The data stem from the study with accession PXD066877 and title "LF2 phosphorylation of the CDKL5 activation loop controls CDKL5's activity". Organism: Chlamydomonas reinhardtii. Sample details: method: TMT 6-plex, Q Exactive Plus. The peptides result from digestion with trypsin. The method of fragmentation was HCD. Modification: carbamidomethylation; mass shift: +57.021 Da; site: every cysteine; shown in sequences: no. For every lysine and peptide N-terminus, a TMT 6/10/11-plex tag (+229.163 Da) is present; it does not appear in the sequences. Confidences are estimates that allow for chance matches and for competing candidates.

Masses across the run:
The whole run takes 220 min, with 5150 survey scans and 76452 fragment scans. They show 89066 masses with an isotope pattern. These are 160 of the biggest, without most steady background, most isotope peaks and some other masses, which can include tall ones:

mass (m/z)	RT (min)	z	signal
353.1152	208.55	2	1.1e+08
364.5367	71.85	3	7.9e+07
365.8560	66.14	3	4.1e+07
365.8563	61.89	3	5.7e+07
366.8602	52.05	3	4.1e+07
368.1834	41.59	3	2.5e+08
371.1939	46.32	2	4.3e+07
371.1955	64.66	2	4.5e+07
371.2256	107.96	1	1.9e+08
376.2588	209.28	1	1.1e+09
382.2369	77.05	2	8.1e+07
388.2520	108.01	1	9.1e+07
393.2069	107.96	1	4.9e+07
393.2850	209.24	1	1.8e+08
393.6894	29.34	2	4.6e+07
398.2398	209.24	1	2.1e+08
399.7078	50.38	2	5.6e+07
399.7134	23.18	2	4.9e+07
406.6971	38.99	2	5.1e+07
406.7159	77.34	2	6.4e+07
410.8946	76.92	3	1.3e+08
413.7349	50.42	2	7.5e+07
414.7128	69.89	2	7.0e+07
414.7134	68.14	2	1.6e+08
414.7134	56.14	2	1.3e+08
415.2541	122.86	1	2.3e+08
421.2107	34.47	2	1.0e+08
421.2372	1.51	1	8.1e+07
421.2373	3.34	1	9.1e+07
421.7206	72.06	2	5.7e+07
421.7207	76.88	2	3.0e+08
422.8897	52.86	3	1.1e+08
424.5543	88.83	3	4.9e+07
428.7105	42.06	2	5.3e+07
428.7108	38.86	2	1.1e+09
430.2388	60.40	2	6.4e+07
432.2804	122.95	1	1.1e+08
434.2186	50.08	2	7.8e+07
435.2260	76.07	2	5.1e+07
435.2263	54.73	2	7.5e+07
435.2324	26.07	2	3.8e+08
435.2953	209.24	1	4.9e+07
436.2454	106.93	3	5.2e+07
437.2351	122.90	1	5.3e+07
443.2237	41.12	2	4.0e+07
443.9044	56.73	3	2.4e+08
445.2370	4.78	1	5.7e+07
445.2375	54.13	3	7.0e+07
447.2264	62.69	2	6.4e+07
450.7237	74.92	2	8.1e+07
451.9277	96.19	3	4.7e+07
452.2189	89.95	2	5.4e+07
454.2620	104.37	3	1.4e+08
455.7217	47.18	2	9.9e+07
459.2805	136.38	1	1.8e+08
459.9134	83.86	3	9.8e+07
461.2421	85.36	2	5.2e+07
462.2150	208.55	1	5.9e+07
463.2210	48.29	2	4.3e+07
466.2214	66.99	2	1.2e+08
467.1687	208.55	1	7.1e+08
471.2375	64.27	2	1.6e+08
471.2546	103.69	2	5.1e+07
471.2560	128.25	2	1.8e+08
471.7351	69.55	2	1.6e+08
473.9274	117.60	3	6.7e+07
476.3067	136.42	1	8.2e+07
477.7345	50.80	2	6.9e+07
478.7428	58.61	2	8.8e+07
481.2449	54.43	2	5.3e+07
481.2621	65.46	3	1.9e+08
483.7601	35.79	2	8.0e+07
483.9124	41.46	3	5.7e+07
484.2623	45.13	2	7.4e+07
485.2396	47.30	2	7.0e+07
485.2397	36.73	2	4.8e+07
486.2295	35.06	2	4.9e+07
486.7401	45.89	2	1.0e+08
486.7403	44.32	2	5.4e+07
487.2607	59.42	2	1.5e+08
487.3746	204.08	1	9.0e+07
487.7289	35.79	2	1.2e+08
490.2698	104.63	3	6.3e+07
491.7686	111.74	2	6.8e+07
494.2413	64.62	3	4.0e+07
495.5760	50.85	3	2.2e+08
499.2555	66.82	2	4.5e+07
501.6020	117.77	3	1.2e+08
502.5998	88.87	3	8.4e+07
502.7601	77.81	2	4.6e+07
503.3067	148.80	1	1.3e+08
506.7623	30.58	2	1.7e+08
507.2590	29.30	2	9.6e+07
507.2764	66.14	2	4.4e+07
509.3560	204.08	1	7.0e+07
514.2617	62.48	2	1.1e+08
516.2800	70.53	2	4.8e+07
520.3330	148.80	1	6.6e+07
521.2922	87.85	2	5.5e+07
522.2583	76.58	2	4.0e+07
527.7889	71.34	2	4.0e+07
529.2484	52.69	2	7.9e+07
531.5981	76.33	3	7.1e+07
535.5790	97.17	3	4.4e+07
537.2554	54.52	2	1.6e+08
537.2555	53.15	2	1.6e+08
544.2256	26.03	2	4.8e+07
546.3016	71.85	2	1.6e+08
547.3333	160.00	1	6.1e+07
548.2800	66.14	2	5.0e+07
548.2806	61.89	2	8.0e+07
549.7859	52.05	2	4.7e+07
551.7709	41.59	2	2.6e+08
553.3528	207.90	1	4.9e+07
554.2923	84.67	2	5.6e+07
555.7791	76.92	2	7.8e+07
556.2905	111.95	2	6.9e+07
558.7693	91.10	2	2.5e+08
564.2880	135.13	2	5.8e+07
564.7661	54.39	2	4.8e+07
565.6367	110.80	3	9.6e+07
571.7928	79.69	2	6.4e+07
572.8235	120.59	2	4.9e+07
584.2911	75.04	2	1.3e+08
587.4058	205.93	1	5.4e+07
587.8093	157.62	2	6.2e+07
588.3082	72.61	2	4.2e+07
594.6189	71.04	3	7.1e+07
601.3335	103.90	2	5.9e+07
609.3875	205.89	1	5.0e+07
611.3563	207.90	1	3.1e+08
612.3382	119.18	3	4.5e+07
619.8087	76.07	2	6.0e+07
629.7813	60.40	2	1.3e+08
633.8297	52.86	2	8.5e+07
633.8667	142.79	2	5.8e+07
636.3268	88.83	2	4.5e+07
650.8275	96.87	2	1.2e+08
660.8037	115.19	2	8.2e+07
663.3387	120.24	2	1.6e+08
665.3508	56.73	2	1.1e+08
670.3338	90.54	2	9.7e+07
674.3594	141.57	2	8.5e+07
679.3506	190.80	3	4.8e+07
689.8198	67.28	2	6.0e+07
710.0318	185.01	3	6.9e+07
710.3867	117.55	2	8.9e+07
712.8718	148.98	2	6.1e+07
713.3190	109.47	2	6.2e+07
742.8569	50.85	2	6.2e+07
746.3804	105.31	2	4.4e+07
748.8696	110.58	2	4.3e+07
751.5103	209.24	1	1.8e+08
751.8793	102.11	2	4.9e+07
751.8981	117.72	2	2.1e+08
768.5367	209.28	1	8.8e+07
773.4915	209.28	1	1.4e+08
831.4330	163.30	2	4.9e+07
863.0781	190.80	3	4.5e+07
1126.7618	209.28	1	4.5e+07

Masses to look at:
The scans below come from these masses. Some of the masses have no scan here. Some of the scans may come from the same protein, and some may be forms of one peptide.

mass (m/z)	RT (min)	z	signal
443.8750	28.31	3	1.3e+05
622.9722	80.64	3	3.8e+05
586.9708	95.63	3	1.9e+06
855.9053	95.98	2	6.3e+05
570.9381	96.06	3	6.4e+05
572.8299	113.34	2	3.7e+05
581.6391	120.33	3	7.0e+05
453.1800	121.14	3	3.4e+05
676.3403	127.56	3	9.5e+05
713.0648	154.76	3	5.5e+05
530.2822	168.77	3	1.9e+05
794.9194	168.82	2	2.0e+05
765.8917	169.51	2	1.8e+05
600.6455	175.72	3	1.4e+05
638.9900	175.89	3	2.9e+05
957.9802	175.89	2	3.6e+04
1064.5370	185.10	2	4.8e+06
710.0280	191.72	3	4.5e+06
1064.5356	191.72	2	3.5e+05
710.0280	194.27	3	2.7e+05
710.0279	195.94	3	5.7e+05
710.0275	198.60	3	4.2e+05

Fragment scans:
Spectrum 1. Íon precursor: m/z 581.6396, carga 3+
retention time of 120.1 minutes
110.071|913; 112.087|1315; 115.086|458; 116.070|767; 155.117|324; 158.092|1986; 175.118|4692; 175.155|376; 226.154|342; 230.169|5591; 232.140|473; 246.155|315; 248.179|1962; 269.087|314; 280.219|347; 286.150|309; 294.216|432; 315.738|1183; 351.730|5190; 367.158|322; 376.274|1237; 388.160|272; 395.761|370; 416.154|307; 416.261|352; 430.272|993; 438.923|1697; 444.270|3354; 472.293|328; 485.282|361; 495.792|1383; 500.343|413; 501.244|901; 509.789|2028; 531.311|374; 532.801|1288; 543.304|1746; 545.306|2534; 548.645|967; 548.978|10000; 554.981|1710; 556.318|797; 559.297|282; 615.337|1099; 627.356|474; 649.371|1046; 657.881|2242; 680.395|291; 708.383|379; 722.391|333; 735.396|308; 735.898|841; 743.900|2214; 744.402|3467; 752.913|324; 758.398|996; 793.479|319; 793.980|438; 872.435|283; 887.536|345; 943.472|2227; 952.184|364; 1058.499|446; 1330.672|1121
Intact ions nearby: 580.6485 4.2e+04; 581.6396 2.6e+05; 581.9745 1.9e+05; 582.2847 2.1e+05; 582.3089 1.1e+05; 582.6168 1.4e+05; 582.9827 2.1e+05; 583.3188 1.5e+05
Sequences that fit:
1. KDANMAAS[Phospho]LQR, very strong
Explained peaks: 112.087 = Imm-R-NH3; 158.092 = y1-NH3; 175.118 = y1; 230.169 = cleaved tag; 286.150 = y2-NH3; 294.216 = b1^2; 351.730 = b2^2; 388.160 = ANMA internal; 416.261 = y3; 444.270 = b4^2; 485.282 = y4-H3PO4; 509.789 = b5^2; 545.306 = b6^2; 548.978 = precursor-H3PO4^3; 556.318 = y5-H3PO4; 615.337 = b8-H3PO4^2; 627.356 = y6-H3PO4; 758.398 = y7-H3PO4; 872.435 = y8-H3PO4; 887.536 = b4; 943.472 = y9-H3PO4; 1058.499 = y10-H3PO4

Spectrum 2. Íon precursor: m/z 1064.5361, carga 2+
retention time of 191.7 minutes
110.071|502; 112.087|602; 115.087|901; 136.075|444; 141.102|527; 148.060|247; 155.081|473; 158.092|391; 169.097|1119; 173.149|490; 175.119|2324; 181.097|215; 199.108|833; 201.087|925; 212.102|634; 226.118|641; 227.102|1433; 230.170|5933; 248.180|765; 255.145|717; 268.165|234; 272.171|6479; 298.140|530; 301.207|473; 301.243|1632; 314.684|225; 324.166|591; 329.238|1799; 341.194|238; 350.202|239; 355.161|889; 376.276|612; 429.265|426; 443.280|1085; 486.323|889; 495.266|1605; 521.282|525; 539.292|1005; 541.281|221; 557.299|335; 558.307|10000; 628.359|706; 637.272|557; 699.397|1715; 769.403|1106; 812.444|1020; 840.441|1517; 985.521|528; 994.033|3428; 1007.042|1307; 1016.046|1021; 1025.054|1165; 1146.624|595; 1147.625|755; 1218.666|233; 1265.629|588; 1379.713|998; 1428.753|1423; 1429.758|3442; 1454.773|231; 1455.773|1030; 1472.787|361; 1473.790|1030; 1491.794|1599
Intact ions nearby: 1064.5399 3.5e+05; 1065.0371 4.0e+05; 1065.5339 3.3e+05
Sequences that fit:
1. VNDPNAPEQALIPTS[Phospho]PR, very strong
Explained peaks: 112.087 = Imm-R-NH3; 141.102 = AP-CO internal; 158.092 = y1-NH3; 169.097 = AP internal; 175.119 = y1; 181.097 = PT-H2O internal; 199.108 = PT internal; 212.102 = PN internal; 227.102 = PE internal; 230.170 = cleaved tag; 255.145 = y2-NH3; 272.171 = y2; 298.140 = APE internal; 301.243 = a1; 329.238 = b1; 341.194 = y3-H3PO4; 355.161 = PEQ internal; 443.280 = b2; 539.292 = y5-H3PO4; 541.281 = b3-NH3; 558.307 = b3; 637.272 = y5; 769.403 = b5; 812.444 = a6; 840.441 = b6; 1265.629 = b10; 1472.787 = y14-H3PO4; 1473.790 = b12-H2O; 1491.794 = b12

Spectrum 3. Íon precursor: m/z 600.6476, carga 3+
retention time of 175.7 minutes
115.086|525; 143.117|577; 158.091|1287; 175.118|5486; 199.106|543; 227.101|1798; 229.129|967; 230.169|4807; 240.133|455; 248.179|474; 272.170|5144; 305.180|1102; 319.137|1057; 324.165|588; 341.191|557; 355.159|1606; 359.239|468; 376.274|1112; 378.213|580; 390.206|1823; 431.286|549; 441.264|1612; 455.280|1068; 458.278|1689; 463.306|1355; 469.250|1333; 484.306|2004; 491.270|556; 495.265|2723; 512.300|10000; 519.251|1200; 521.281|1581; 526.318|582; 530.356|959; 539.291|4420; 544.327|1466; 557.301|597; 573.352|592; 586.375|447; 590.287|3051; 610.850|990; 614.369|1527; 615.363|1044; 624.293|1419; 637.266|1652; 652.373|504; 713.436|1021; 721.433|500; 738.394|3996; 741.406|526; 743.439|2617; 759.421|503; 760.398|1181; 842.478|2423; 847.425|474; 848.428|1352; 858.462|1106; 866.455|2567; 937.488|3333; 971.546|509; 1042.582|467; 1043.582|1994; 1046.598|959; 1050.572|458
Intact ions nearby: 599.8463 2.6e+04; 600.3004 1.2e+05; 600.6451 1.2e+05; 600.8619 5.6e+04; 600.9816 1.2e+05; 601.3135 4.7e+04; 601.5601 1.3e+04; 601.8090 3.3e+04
Compared with scan 2, the neutral mass is about 328.14 Da lighter. Recurring here: scan 2's y1, y2 and y5. Moved by the same mass: that scan's b5 to 441.264 (b2 here), b6 to 512.300 (b3 here), b10 to 937.488 (b7 here).
Sequences that fit:
1. PNAPEQALIPTS[Phospho]PR, strong
Explained peaks: 158.091 = y1-NH3; 175.118 = y1; 199.106 = PT internal; 227.101 = PE internal; 230.169 = cleaved tag; 272.170 = y2; 319.137 = y5^2; 341.191 = y3-H3PO4; 355.159 = PEQ internal; 441.264 = b2; 484.306 = a3; 512.300 = b3; 539.291 = y5-H3PO4; 637.266 = y5; 652.373 = y6-H3PO4; 738.394 = b5; 866.455 = b6; 937.488 = b7; 1050.572 = b8

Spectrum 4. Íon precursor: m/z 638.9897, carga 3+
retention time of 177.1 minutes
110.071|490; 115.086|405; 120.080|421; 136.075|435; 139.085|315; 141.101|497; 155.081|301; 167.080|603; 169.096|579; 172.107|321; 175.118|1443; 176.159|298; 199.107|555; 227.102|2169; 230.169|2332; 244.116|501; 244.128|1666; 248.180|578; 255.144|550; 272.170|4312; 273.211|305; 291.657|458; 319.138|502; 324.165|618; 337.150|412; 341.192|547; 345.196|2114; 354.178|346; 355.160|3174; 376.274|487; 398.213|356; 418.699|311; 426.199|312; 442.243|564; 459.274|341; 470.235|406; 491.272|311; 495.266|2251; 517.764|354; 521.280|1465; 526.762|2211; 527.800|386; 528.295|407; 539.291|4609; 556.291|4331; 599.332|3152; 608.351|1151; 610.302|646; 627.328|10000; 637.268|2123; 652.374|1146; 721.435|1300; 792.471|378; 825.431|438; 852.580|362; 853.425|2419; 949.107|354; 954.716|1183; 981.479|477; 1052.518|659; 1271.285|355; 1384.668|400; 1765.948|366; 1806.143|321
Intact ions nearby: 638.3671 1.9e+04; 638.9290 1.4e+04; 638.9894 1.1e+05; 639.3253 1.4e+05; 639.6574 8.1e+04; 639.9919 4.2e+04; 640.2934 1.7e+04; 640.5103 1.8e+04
Against scan 3, this peptide measures about 115.03 Da heavier. Recurring here: scan 3's y1, y2, y5 and y5^2. Shifted by that mass: scan 3's b2 to 556.291 (b3 here), b3 to 627.328 (b4 here), b5 to 853.425 (b6 here), b6 to 981.479 (b7 here), b7 to 1052.518 (b8 here).
Sequences that fit:
1. DPNAPEQALIPTS[Phospho]PR, very strong
Explained peaks: 141.101 = AP-CO internal; 169.096 = AP internal; 175.118 = y1; 199.107 = PT internal; 227.102 = PE internal; 230.169 = cleaved tag; 255.144 = y2-NH3; 272.170 = y2; 319.138 = y5^2; 337.150 = PEQ-H2O internal; 341.192 = y3-H3PO4; 345.196 = b1; 355.160 = PEQ internal; 426.199 = APEQ internal; 528.295 = a3; 539.291 = y5-H3PO4; 556.291 = b3; 599.332 = a4; 610.302 = b4-NH3; 627.328 = b4; 637.268 = y5; 652.374 = y6-H3PO4; 825.431 = a6; 853.425 = b6; 981.479 = b7; 1052.518 = b8

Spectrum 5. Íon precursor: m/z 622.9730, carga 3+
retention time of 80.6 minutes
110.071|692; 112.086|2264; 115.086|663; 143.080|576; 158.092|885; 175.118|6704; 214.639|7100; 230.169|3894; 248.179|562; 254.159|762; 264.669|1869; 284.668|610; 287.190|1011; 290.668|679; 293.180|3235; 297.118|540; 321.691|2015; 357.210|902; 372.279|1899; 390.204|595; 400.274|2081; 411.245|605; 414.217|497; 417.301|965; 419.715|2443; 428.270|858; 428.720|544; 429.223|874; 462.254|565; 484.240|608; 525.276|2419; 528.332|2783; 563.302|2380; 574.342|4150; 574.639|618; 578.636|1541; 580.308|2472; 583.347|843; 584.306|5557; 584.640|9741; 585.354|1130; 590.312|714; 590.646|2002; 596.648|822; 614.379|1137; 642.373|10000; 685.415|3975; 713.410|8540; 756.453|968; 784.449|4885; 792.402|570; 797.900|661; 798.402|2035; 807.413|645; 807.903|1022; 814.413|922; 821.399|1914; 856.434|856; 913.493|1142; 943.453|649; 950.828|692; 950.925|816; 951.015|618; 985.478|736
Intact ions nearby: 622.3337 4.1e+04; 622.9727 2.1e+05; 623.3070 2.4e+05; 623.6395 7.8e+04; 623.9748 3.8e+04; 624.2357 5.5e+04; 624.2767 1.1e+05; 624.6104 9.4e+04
Sequences that fit:
1. GLQGGAAEGGGSST[Phospho]PRR, moderate
2. GLQGGAAEGGGS[Phospho]STPRR, very weak
3. GLQGGAAEGGGSS[Phospho]TPRR, very weak
These differ only in where the modification sits.
Explained peaks (first sequence): 112.086 = Imm-R-NH3; 115.086 = AA-CO internal; 143.080 = AA internal; 158.092 = y1-NH3; 175.118 = y1; 214.639 = y3^2; 230.169 = cleaved tag; 254.159 = PR internal; 287.190 = b1; 372.279 = a2; 400.274 = b2; 411.245 = y3-NH3; 428.270 = y3; 428.720 = y9-H3PO4^2; 528.332 = b3; 585.354 = b4; 590.312 = precursor-H3PO4^3; 614.379 = a5; 642.373 = b5; 685.415 = a6; 713.410 = b6; 756.453 = a7; 784.449 = b7; 797.900 = b16-H3PO4^2; 856.434 = y9-H3PO4; 913.493 = b8; 985.478 = y10-H3PO4

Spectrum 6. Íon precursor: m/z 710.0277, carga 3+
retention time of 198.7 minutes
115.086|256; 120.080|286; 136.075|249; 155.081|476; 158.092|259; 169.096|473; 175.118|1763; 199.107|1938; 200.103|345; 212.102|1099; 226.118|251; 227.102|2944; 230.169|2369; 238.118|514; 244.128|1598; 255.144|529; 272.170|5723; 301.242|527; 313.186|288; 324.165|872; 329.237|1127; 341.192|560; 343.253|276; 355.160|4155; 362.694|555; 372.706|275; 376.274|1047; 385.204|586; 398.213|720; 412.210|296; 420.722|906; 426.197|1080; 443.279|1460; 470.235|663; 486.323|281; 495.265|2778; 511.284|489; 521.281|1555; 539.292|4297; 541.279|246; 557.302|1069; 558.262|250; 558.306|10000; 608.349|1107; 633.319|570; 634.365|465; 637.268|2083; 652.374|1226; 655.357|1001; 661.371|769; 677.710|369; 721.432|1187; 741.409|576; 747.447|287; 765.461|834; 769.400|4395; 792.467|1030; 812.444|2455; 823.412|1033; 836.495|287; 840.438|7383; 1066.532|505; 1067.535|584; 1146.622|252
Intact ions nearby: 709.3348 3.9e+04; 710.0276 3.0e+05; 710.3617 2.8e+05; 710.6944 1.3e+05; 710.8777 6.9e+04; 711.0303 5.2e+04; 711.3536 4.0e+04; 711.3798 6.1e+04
The same neutral mass as scan 2, in a different charge state, but 7 min later. Recurring here: scan 2's b1, b2, b3, b5, b6, y1, y2 and y5.
Sequences that fit:
1. VNDPNAPEQALIPTS[Phospho]PR, very strong
Explained peaks: 158.092 = y1-NH3; 169.096 = AP internal; 175.118 = y1; 199.107 = PT internal; 200.103 = QA internal; 212.102 = PN internal; 227.102 = PE internal; 230.169 = cleaved tag; 255.144 = y2-NH3; 272.170 = y2; 301.242 = a1; 313.186 = QAL internal; 329.237 = b1; 341.192 = y3-H3PO4; 355.160 = PEQ internal; 426.197 = APEQ internal; 443.279 = b2; 539.292 = y5-H3PO4; 541.279 = b3-NH3; 558.306 = b3; 637.268 = y5; 652.374 = y6-H3PO4; 655.357 = b4; 741.409 = a5; 765.461 = y7-H3PO4; 769.400 = b5; 812.444 = a6; 823.412 = b6-NH3; 836.495 = y8-H3PO4; 840.438 = b6; 1066.532 = b8; 1067.535 = b8 isotope

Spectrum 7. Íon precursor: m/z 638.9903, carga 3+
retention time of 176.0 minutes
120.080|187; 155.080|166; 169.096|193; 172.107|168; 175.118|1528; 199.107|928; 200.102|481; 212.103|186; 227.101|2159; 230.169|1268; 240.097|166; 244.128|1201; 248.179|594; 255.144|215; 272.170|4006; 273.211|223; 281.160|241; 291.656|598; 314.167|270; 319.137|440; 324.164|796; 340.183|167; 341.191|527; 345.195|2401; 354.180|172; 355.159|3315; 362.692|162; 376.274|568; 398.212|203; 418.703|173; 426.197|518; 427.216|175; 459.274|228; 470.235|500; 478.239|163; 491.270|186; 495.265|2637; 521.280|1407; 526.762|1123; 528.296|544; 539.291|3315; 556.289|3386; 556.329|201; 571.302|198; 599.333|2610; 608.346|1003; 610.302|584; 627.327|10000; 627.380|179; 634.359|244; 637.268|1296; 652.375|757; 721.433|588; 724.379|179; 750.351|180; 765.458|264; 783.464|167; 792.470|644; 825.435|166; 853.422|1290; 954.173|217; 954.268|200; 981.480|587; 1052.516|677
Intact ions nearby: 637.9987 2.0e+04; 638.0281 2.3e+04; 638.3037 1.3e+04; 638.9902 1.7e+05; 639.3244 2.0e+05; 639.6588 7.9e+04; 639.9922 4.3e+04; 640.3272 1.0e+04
Same precursor as scan 4. Shared peaks include that scan's b4, b6, b7, b8, y1, y2, y5 and y5^2.
Sequences that fit:
1. DPNAPEQALIPTS[Phospho]PR, very strong
Explained peaks: 169.096 = AP internal; 172.107 = QA-CO internal; 175.118 = y1; 199.107 = PT internal; 200.102 = QA internal; 212.103 = PN internal; 227.101 = PE internal; 230.169 = cleaved tag; 255.144 = y2-NH3; 272.170 = y2; 319.137 = y5^2; 341.191 = y3-H3PO4; 345.195 = b1; 355.159 = PEQ internal; 426.197 = APEQ internal; 528.296 = a3; 539.291 = y5-H3PO4; 556.289 = b3; 599.333 = a4; 610.302 = b4-NH3; 627.327 = b4; 637.268 = y5; 652.375 = y6-H3PO4; 724.379 = b5; 750.351 = y6; 765.458 = y7-H3PO4; 853.422 = b6; 981.480 = b7; 1052.516 = b8

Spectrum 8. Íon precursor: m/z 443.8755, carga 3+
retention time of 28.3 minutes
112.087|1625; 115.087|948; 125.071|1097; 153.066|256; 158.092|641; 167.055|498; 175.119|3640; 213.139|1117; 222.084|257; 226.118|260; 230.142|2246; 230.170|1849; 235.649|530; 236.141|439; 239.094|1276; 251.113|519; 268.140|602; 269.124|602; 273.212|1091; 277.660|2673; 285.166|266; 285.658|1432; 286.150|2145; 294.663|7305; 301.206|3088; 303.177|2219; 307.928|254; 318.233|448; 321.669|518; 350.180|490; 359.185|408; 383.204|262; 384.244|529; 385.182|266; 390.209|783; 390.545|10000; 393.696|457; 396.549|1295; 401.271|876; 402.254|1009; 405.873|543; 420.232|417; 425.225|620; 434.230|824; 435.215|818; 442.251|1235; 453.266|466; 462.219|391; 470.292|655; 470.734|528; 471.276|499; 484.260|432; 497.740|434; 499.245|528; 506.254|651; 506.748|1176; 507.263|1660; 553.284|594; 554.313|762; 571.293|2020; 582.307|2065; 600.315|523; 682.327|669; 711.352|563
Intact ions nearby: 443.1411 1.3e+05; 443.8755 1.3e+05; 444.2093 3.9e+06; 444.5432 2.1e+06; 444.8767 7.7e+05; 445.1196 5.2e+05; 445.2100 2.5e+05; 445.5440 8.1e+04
Sequences that fit: no confident match

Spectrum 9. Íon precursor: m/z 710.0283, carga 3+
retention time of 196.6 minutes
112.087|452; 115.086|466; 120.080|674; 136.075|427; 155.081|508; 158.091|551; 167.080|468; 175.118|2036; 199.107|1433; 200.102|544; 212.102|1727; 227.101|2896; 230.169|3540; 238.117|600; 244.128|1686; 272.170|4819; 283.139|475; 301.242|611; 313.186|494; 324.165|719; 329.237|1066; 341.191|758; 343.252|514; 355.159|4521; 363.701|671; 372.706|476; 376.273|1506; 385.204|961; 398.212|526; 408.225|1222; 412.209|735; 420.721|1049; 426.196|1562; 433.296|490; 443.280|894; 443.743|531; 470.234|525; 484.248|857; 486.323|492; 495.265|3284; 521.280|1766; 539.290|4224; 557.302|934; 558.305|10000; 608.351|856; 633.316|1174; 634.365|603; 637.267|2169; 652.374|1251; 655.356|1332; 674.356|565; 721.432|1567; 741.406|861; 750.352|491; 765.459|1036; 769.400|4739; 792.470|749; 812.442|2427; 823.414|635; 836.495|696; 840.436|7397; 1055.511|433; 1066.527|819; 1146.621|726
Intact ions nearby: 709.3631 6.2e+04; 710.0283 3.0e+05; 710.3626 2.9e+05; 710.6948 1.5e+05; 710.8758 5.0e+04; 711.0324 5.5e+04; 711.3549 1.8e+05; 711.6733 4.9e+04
The same precursor as scan 6, but 2 min earlier. Recurring here: scan 6's b3, b4, b5, b6, b8, y1, y2 and y5.
Sequences that fit:
1. VNDPNAPEQALIPTS[Phospho]PR, very strong
Explained peaks: 112.087 = Imm-R-NH3; 158.091 = y1-NH3; 175.118 = y1; 199.107 = PT internal; 200.102 = QA internal; 212.102 = PN internal; 227.101 = PE internal; 230.169 = cleaved tag; 272.170 = y2; 283.139 = PNA internal; 301.242 = a1; 313.186 = QAL internal; 329.237 = b1; 341.191 = y3-H3PO4; 355.159 = PEQ internal; 426.196 = APEQ internal; 443.280 = b2; 539.290 = y5-H3PO4; 558.305 = b3; 637.267 = y5; 652.374 = y6-H3PO4; 655.356 = b4; 741.406 = a5; 750.352 = y6; 765.459 = y7-H3PO4; 769.400 = b5; 812.442 = a6; 823.414 = b6-NH3; 836.495 = y8-H3PO4; 840.436 = b6; 1066.527 = b8

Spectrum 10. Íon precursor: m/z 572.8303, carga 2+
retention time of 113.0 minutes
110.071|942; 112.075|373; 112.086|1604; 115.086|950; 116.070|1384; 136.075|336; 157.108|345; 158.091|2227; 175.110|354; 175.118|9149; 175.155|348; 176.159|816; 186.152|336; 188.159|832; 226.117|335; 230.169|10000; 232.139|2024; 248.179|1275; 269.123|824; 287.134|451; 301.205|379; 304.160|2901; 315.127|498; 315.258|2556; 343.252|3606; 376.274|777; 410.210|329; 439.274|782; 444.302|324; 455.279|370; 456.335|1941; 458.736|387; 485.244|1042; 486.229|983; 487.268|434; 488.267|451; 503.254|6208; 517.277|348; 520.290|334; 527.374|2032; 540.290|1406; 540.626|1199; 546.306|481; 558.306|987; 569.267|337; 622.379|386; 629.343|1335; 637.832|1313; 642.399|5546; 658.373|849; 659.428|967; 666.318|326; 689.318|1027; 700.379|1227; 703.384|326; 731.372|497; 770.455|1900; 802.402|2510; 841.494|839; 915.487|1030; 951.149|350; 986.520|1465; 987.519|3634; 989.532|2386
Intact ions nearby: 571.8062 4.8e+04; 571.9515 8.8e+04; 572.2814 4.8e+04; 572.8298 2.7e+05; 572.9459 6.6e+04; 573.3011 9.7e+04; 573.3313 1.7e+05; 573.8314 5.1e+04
Sequences that fit:
1. ILADQAER, very strong
Explained peaks: 112.086 = Imm-R-NH3; 157.108 = y1-H2O; 158.091 = y1-NH3; 175.118 = y1; 230.169 = cleaved tag; 287.134 = y2-NH3; 304.160 = y2; 315.127 = ADQ internal; 315.258 = a1; 343.252 = b1; 456.335 = b2; 485.244 = y4-H2O; 486.229 = y4-NH3; 503.254 = y4; 527.374 = b3; 642.399 = b4; 689.318 = y6; 770.455 = b5; 802.402 = y7; 841.494 = b6

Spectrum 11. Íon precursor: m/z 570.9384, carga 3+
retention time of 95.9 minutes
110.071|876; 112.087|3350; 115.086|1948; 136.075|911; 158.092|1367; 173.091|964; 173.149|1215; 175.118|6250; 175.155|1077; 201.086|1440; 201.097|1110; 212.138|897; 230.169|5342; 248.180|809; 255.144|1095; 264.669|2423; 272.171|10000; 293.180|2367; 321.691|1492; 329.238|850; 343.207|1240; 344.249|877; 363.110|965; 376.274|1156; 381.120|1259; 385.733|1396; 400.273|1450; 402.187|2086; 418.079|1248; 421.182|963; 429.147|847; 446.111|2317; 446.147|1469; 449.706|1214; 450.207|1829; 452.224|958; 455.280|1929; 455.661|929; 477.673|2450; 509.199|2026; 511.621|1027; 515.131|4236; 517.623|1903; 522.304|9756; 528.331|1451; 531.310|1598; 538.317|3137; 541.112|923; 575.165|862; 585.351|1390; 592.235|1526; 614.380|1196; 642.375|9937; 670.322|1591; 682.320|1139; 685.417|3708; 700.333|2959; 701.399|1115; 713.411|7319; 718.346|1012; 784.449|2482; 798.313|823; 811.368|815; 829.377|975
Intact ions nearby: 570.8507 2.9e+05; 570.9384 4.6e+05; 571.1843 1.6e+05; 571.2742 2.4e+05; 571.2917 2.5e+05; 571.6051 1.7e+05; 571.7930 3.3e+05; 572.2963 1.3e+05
Sequences that fit:
1. GLQGGAAEGGGSST[Phospho]PR, moderate
2. GLQGGAAEGGGSS[Phospho]TPR, very weak
3. GLQGGAAEGGGS[Phospho]STPR, very weak
These differ only in where the modification sits.
Explained peaks (first sequence): 112.087 = Imm-R-NH3; 158.092 = y1-NH3; 175.118 = y1; 230.169 = cleaved tag; 255.144 = y2-NH3; 272.171 = y2; 400.273 = b2; 455.661 = y9-NH3^2; 528.331 = b3; 585.351 = b4; 592.235 = y13^2; 614.380 = a5; 642.375 = b5; 685.417 = a6; 700.333 = y8-H3PO4; 713.411 = b6; 784.449 = b7; 798.313 = y8; 829.377 = y9-H3PO4

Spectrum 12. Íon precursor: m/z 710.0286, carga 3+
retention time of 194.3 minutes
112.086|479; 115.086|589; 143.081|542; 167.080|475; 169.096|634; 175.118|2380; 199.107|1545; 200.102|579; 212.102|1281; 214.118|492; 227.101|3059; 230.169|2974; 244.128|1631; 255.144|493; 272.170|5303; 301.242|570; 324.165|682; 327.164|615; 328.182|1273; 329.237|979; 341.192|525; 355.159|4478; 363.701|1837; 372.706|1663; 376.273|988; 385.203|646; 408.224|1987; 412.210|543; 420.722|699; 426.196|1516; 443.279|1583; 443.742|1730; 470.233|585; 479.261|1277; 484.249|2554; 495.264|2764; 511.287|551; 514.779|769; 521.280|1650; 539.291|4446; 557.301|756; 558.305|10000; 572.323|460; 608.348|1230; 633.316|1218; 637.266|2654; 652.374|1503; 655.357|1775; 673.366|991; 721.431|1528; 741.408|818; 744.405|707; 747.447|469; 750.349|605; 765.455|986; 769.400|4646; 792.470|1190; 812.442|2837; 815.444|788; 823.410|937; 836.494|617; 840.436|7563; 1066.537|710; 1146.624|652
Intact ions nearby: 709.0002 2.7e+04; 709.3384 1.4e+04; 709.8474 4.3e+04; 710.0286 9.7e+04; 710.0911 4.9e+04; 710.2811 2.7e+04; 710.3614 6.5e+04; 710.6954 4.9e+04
The same precursor as scan 9, but 2 min earlier. Recurring here: scan 9's b4, b5, b6, b8, y1, y2, y5 and y6.
Sequences that fit:
1. VNDPNAPEQALIPTS[Phospho]PR, very strong
Explained peaks: 112.086 = Imm-R-NH3; 169.096 = AP internal; 175.118 = y1; 199.107 = PT internal; 200.102 = QA internal; 212.102 = PN internal; 227.101 = PE internal; 230.169 = cleaved tag; 255.144 = y2-NH3; 272.170 = y2; 301.242 = a1; 329.237 = b1; 341.192 = y3-H3PO4; 355.159 = PEQ internal; 426.196 = APEQ internal; 443.279 = b2; 539.291 = y5-H3PO4; 558.305 = b3; 637.266 = y5; 652.374 = y6-H3PO4; 655.357 = b4; 741.408 = a5; 750.349 = y6; 765.455 = y7-H3PO4; 769.400 = b5; 812.442 = a6; 823.410 = b6-NH3; 836.494 = y8-H3PO4; 840.436 = b6; 1066.537 = b8

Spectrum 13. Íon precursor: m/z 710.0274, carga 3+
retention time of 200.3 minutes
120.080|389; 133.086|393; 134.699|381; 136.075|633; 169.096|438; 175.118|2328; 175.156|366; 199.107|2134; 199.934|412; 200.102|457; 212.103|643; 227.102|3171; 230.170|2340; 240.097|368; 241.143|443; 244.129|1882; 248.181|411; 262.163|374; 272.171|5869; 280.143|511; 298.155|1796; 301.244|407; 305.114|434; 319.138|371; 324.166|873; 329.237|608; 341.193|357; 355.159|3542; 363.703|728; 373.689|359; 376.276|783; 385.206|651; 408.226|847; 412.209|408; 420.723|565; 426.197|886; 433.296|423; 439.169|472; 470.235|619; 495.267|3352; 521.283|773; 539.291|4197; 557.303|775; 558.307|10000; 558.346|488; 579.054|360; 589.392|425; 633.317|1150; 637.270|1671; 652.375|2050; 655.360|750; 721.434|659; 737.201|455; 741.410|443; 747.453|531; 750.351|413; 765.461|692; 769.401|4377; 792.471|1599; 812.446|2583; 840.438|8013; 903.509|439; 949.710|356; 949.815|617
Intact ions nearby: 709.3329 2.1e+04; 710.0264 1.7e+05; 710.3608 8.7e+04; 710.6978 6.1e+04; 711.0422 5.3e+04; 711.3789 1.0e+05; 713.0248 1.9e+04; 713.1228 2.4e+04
The same precursor as scan 6, but 2 min later. Recurring here: scan 6's b1, b3, b4, b5, b6, y1, y2 and y5.
Sequences that fit:
1. VNDPNAPEQALIPTS[Phospho]PR, very strong
Explained peaks: 169.096 = AP internal; 175.118 = y1; 199.107 = PT internal; 200.102 = QA internal; 212.103 = PN internal; 227.102 = PE internal; 230.170 = cleaved tag; 272.171 = y2; 301.244 = a1; 319.138 = y5^2; 329.237 = b1; 341.193 = y3-H3PO4; 355.159 = PEQ internal; 426.197 = APEQ internal; 439.169 = y3; 539.291 = y5-H3PO4; 558.307 = b3; 637.270 = y5; 652.375 = y6-H3PO4; 655.360 = b4; 741.410 = a5; 750.351 = y6; 765.461 = y7-H3PO4; 769.401 = b5; 812.446 = a6; 840.438 = b6

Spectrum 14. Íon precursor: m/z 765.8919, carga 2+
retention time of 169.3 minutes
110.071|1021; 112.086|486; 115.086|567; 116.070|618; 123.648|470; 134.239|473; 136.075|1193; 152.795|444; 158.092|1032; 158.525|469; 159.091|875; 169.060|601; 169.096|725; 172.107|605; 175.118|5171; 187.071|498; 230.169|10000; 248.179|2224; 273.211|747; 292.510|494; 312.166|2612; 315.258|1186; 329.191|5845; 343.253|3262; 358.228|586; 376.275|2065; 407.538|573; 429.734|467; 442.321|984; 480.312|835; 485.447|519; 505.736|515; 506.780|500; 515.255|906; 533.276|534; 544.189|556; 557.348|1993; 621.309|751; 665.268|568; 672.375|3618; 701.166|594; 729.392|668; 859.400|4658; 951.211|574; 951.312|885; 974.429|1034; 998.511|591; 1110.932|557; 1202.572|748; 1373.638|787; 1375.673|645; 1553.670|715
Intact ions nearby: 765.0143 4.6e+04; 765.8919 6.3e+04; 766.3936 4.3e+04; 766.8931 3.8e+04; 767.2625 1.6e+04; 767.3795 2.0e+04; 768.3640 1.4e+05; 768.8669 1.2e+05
Sequences that fit:
1. LVDDGWTGEPGR, very strong
Explained peaks: 112.086 = Imm-R-NH3; 158.092 = y1-NH3; 159.091 = Imm-W; 169.060 = GE-H2O internal; 175.118 = y1; 187.071 = GE internal; 230.169 = cleaved tag; 312.166 = y3-NH3; 315.258 = a1; 329.191 = y3; 343.253 = b1; 442.321 = b2; 515.255 = y5; 557.348 = b3; 672.375 = b4; 729.392 = b5; 859.400 = y8; 974.429 = y9; 998.511 = b7-H2O

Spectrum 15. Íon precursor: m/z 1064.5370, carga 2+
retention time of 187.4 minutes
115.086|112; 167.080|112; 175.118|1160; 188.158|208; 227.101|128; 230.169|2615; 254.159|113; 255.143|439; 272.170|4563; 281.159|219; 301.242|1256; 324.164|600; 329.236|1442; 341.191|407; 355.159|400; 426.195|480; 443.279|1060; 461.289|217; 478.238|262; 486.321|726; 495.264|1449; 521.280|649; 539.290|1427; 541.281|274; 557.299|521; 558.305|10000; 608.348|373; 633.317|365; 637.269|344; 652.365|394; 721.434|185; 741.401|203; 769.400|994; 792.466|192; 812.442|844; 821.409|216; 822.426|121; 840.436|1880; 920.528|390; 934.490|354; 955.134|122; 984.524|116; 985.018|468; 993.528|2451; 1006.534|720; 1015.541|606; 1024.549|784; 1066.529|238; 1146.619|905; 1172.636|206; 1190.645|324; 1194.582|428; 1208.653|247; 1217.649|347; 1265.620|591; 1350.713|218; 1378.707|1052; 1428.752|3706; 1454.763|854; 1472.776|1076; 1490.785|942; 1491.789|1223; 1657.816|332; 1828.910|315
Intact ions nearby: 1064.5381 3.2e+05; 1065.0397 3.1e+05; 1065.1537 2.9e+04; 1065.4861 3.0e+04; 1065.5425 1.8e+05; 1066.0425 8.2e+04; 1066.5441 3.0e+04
Same neutral mass as scan 13, in a different charge state, but 13 min earlier. The peaks in common include scan 13's b1, b3, b5, b6, y1, y2 and y5.
Sequences that fit:
1. VNDPNAPEQALIPTS[Phospho]PR, very strong
Explained peaks: 175.118 = y1; 227.101 = PE internal; 230.169 = cleaved tag; 254.159 = y2-H2O; 255.143 = y2-NH3; 272.170 = y2; 301.242 = a1; 329.236 = b1; 341.191 = y3-H3PO4; 355.159 = PEQ internal; 426.195 = APEQ internal; 443.279 = b2; 539.290 = y5-H3PO4; 541.281 = b3-NH3; 558.305 = b3; 637.269 = y5; 652.365 = PEQALI internal; 741.401 = a5; 769.400 = b5; 812.442 = a6; 822.426 = b6-H2O; 840.436 = b6; 1015.541 = precursor-H3PO4^2; 1066.529 = b8; 1190.645 = y11-H3PO4; 1194.582 = b9; 1265.620 = b10; 1350.713 = a11; 1378.707 = b11; 1472.776 = y14-H3PO4; 1491.789 = b12

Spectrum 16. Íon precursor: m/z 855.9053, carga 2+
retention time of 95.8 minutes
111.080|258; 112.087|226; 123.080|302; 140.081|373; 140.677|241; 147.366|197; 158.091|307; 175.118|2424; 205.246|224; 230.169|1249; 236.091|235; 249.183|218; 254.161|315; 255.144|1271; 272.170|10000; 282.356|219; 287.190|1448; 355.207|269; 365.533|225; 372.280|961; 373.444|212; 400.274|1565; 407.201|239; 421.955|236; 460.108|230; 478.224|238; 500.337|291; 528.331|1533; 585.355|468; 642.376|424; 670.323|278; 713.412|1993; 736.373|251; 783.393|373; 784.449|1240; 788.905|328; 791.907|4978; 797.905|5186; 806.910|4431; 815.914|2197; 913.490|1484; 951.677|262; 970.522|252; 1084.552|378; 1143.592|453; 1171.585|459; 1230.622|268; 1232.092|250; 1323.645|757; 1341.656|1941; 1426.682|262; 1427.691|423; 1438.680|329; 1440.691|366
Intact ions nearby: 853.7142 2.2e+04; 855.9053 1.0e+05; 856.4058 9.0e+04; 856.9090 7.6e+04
Sequences that fit:
1. GLQGGAAEGGGSST[Phospho]PR, very strong
Explained peaks: 112.087 = Imm-R-NH3; 158.091 = y1-NH3; 175.118 = y1; 230.169 = cleaved tag; 254.161 = y2-H2O; 255.144 = y2-NH3; 272.170 = y2; 287.190 = b1; 355.207 = y3-H3PO4; 372.280 = a2; 400.274 = b2; 500.337 = a3; 528.331 = b3; 585.355 = b4; 642.376 = b5; 713.412 = b6; 784.449 = b7; 806.910 = precursor-H3PO4^2; 913.490 = b8; 1084.552 = b11; 1143.592 = a12; 1171.585 = b12; 1341.656 = b14-H3PO4

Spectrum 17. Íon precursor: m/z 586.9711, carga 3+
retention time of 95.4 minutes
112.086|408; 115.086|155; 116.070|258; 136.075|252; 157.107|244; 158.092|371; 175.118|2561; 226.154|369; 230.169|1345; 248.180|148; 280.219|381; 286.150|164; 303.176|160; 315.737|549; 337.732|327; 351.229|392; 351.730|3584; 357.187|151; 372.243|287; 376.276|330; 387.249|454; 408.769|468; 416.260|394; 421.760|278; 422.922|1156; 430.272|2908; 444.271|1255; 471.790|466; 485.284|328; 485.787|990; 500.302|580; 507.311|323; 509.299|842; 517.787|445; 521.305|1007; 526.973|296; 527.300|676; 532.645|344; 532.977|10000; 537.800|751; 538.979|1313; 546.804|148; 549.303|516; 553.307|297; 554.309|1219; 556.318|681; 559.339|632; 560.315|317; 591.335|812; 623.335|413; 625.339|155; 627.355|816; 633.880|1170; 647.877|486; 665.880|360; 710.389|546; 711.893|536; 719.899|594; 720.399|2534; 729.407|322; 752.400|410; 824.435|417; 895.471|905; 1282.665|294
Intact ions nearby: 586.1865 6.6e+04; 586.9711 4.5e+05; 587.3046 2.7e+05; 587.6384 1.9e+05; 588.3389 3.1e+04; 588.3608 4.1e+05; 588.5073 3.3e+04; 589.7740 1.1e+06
Compared with scan 1, this peptide measures about 15.99 Da heavier. Shared peaks include that scan's b2^2, b4^2, y1 and y3. Shifted by that mass, divided by the ion's charge: that scan's b5^2 to 517.787, b6^2 to 553.307.
Sequences that fit:
1. KDANM[Oxidation]AAS[Phospho]LQR, very strong
Explained peaks: 112.086 = Imm-R-NH3; 157.107 = y1-H2O; 158.092 = y1-NH3; 175.118 = y1; 230.169 = cleaved tag; 286.150 = y2-NH3; 303.176 = y2; 351.730 = b2^2; 387.249 = b3^2; 416.260 = y3; 444.271 = b4^2; 485.284 = y4-H3PO4; 517.787 = b5^2; 553.307 = b6^2; 554.309 = precursor-H3PO4^3; 556.318 = y5-H3PO4; 623.335 = b8-H3PO4^2; 627.355 = y6-H3PO4

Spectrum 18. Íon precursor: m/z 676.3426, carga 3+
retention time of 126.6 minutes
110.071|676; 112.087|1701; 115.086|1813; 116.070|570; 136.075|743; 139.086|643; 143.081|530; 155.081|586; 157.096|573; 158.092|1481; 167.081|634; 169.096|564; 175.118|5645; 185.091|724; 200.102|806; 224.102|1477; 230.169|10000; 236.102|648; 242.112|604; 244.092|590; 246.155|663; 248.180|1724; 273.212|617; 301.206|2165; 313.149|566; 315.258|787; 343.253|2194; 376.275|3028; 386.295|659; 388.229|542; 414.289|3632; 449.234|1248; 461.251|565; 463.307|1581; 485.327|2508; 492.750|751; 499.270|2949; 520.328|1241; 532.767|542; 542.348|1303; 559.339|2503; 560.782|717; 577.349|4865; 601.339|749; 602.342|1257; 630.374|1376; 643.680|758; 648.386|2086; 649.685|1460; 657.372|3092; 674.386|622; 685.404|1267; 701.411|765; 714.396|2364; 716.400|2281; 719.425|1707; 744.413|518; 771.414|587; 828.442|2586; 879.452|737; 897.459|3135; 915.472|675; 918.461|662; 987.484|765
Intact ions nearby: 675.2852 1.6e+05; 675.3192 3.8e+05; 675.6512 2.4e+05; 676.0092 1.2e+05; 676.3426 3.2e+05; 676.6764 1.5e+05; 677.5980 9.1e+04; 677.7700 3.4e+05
Sequences that fit:
1. ALPSSTRS[Phospho]SDSLQAAAR, moderate
2. ALPSST[Phospho]RSSDSLQAAAR, very weak
3. ALPSSTRSS[Phospho]DSLQAAAR, very weak
4. ALPS[Phospho]STRSSDSLQAAAR, very weak
These differ only in where the modification sits.
Explained peaks (first sequence): 112.087 = Imm-R-NH3; 158.092 = y1-NH3; 175.118 = y1; 230.169 = cleaved tag; 246.155 = y2; 273.212 = a1; 301.206 = b1; 386.295 = a2; 388.229 = y4; 414.289 = b2; 643.680 = precursor-H3PO4^3; 685.404 = b5; 716.400 = y7; 918.461 = y9; 987.484 = y10-H3PO4
Likely interfering peptide: IAAGDGNSPS[Phospho]GAAAGGSK (3+, m/z 676.01): 376.275 = y1; 463.307 = y2; 485.327 = b3; 520.328 = y3; 542.348 = b4; 577.349 = y4; 648.386 = y5; 657.372 = b5; 714.396 = b6; 719.425 = y6; 828.442 = b7; 915.472 = b8

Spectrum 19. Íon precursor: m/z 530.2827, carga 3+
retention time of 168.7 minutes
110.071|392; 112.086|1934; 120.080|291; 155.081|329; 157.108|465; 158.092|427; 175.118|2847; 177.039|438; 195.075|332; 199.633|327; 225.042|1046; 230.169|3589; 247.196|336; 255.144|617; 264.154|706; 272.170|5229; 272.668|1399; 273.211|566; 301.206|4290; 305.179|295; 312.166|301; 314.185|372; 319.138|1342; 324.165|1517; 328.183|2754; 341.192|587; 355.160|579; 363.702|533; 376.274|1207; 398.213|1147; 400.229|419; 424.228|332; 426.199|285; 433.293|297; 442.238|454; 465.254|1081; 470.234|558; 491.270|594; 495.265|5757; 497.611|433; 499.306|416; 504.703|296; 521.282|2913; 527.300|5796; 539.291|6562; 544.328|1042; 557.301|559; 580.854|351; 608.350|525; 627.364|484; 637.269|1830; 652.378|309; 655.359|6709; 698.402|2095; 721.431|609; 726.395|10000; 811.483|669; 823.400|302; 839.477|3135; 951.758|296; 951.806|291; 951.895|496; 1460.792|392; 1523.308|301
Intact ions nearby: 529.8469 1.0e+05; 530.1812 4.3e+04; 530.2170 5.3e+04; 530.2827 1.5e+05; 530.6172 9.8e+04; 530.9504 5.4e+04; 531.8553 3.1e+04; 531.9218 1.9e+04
Compared with scan 3, this peptide measures about 211.09 Da lighter. The peaks in common include that scan's y1, y2, y5 and y5^2. Moved by the same mass: scan 3's b3 to 301.206 (b1 here), b5 to 527.300 (b3 here), b6 to 655.359 (b4 here), b7 to 726.395 (b5 here), b8 to 839.477 (b6 here).
Sequences that fit:
1. APEQALIPTS[Phospho]PR, strong
Explained peaks: 112.086 = Imm-R-NH3; 157.108 = y1-H2O; 158.092 = y1-NH3; 175.118 = y1; 230.169 = cleaved tag; 255.144 = y2-NH3; 272.170 = y2; 273.211 = a1; 301.206 = b1; 319.138 = y5^2; 341.192 = y3-H3PO4; 355.160 = PEQ internal; 426.199 = PEQA internal; 442.238 = y4-H3PO4; 499.306 = a3; 527.300 = b3; 539.291 = y5-H3PO4; 627.364 = a4; 637.269 = y5; 652.378 = y6-H3PO4; 655.359 = b4; 698.402 = a5; 726.395 = b5; 811.483 = a6; 839.477 = b6

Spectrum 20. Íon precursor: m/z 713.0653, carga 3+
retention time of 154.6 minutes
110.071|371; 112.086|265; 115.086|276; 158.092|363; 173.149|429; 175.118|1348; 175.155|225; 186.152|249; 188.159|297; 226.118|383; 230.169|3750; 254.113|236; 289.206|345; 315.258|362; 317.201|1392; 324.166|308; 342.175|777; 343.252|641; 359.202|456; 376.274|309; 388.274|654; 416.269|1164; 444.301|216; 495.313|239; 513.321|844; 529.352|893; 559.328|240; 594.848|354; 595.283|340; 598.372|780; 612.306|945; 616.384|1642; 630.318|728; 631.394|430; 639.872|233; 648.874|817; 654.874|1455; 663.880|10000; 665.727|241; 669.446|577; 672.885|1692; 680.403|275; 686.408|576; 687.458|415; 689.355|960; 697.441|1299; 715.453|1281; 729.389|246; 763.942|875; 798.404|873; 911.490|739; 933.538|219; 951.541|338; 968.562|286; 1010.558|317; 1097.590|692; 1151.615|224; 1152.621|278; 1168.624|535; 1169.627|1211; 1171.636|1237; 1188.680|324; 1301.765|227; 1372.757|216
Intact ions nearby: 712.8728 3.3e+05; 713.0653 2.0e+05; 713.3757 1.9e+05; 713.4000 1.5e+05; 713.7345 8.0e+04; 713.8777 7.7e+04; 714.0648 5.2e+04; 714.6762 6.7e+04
Sequences that fit:
1. LTS[Phospho]PQLAAKPVSSGSR, strong
Explained peaks: 112.086 = Imm-R-NH3; 158.092 = y1-NH3; 175.118 = y1; 230.169 = cleaved tag; 315.258 = a1; 343.252 = b1; 444.301 = b2; 513.321 = b3-H3PO4; 559.328 = y9^2; 594.848 = y10^2; 680.403 = precursor-H3PO4^3; 689.355 = y7; 763.942 = y13^2; 1188.680 = y10; 1301.765 = y11

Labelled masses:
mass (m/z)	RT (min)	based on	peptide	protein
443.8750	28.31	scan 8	unassigned	-
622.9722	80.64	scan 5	GLQGGAAEGGGSST[Phospho]PRR (site uncertain)	Uncharacterized protein (A0A2K3E3M4)
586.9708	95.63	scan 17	KDANM[Oxidation]AAS[Phospho]LQR	Flagellar associated protein (A0A2K3DX53)
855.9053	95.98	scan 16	GLQGGAAEGGGSST[Phospho]PR	Uncharacterized protein (A0A2K3E3M4)
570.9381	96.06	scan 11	GLQGGAAEGGGSST[Phospho]PR (site uncertain)	Uncharacterized protein (A0A2K3E3M4)
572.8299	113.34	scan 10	ILADQAER	Flagellar associated protein (A0A2K3DX53)
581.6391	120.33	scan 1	KDANMAAS[Phospho]LQR	Flagellar associated protein (A0A2K3DX53)
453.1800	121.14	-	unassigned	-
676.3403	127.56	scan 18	ALPSSTRS[Phospho]SDSLQAAAR (site uncertain)	Uncharacterized protein (A0A2K3E3M4)
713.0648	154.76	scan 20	LTS[Phospho]PQLAAKPVSSGSR	Uncharacterized protein (A0A2K3E3M4)
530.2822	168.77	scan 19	APEQALIPTS[Phospho]PR	Flagellar associated protein (A0A2K3DX53)
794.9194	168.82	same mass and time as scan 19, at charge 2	APEQALIPTS[Phospho]PR	Flagellar associated protein (A0A2K3DX53)
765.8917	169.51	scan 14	LVDDGWTGEPGR	Flagellar associated protein (A0A2K3DX53)
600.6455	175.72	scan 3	PNAPEQALIPTS[Phospho]PR	Flagellar associated protein (A0A2K3DX53)
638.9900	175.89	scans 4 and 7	DPNAPEQALIPTS[Phospho]PR	Flagellar associated protein (A0A2K3DX53)
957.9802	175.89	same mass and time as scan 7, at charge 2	DPNAPEQALIPTS[Phospho]PR	Flagellar associated protein (A0A2K3DX53)
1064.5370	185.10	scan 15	VNDPNAPEQALIPTS[Phospho]PR	Flagellar associated protein (A0A2K3DX53)
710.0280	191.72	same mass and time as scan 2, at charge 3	VNDPNAPEQALIPTS[Phospho]PR	Flagellar associated protein (A0A2K3DX53)
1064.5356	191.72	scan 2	VNDPNAPEQALIPTS[Phospho]PR	Flagellar associated protein (A0A2K3DX53)
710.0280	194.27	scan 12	VNDPNAPEQALIPTS[Phospho]PR	Flagellar associated protein (A0A2K3DX53)
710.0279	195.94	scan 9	VNDPNAPEQALIPTS[Phospho]PR	Flagellar associated protein (A0A2K3DX53)
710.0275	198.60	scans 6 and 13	VNDPNAPEQALIPTS[Phospho]PR	Flagellar associated protein (A0A2K3DX53)

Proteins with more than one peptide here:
- Scans 1, 2, 3, 4, 6, 7, 9, 10, 12, 13, 14, 15, 17 and 19: 7 peptides of Flagellar associated protein (CHLRE_03g171900v5, A0A2K3DX53). These scans cover residues 44-60, 118-129, 286-293 and 486-496 of its 535 residues.
- Scans 5, 11, 16, 18 and 20: 4 peptides of Uncharacterized protein (CHLRE_02g147350v5, A0A2K3E3M4). These scans cover residues 224-240, 710-726 and 864-879 of its 1024 residues.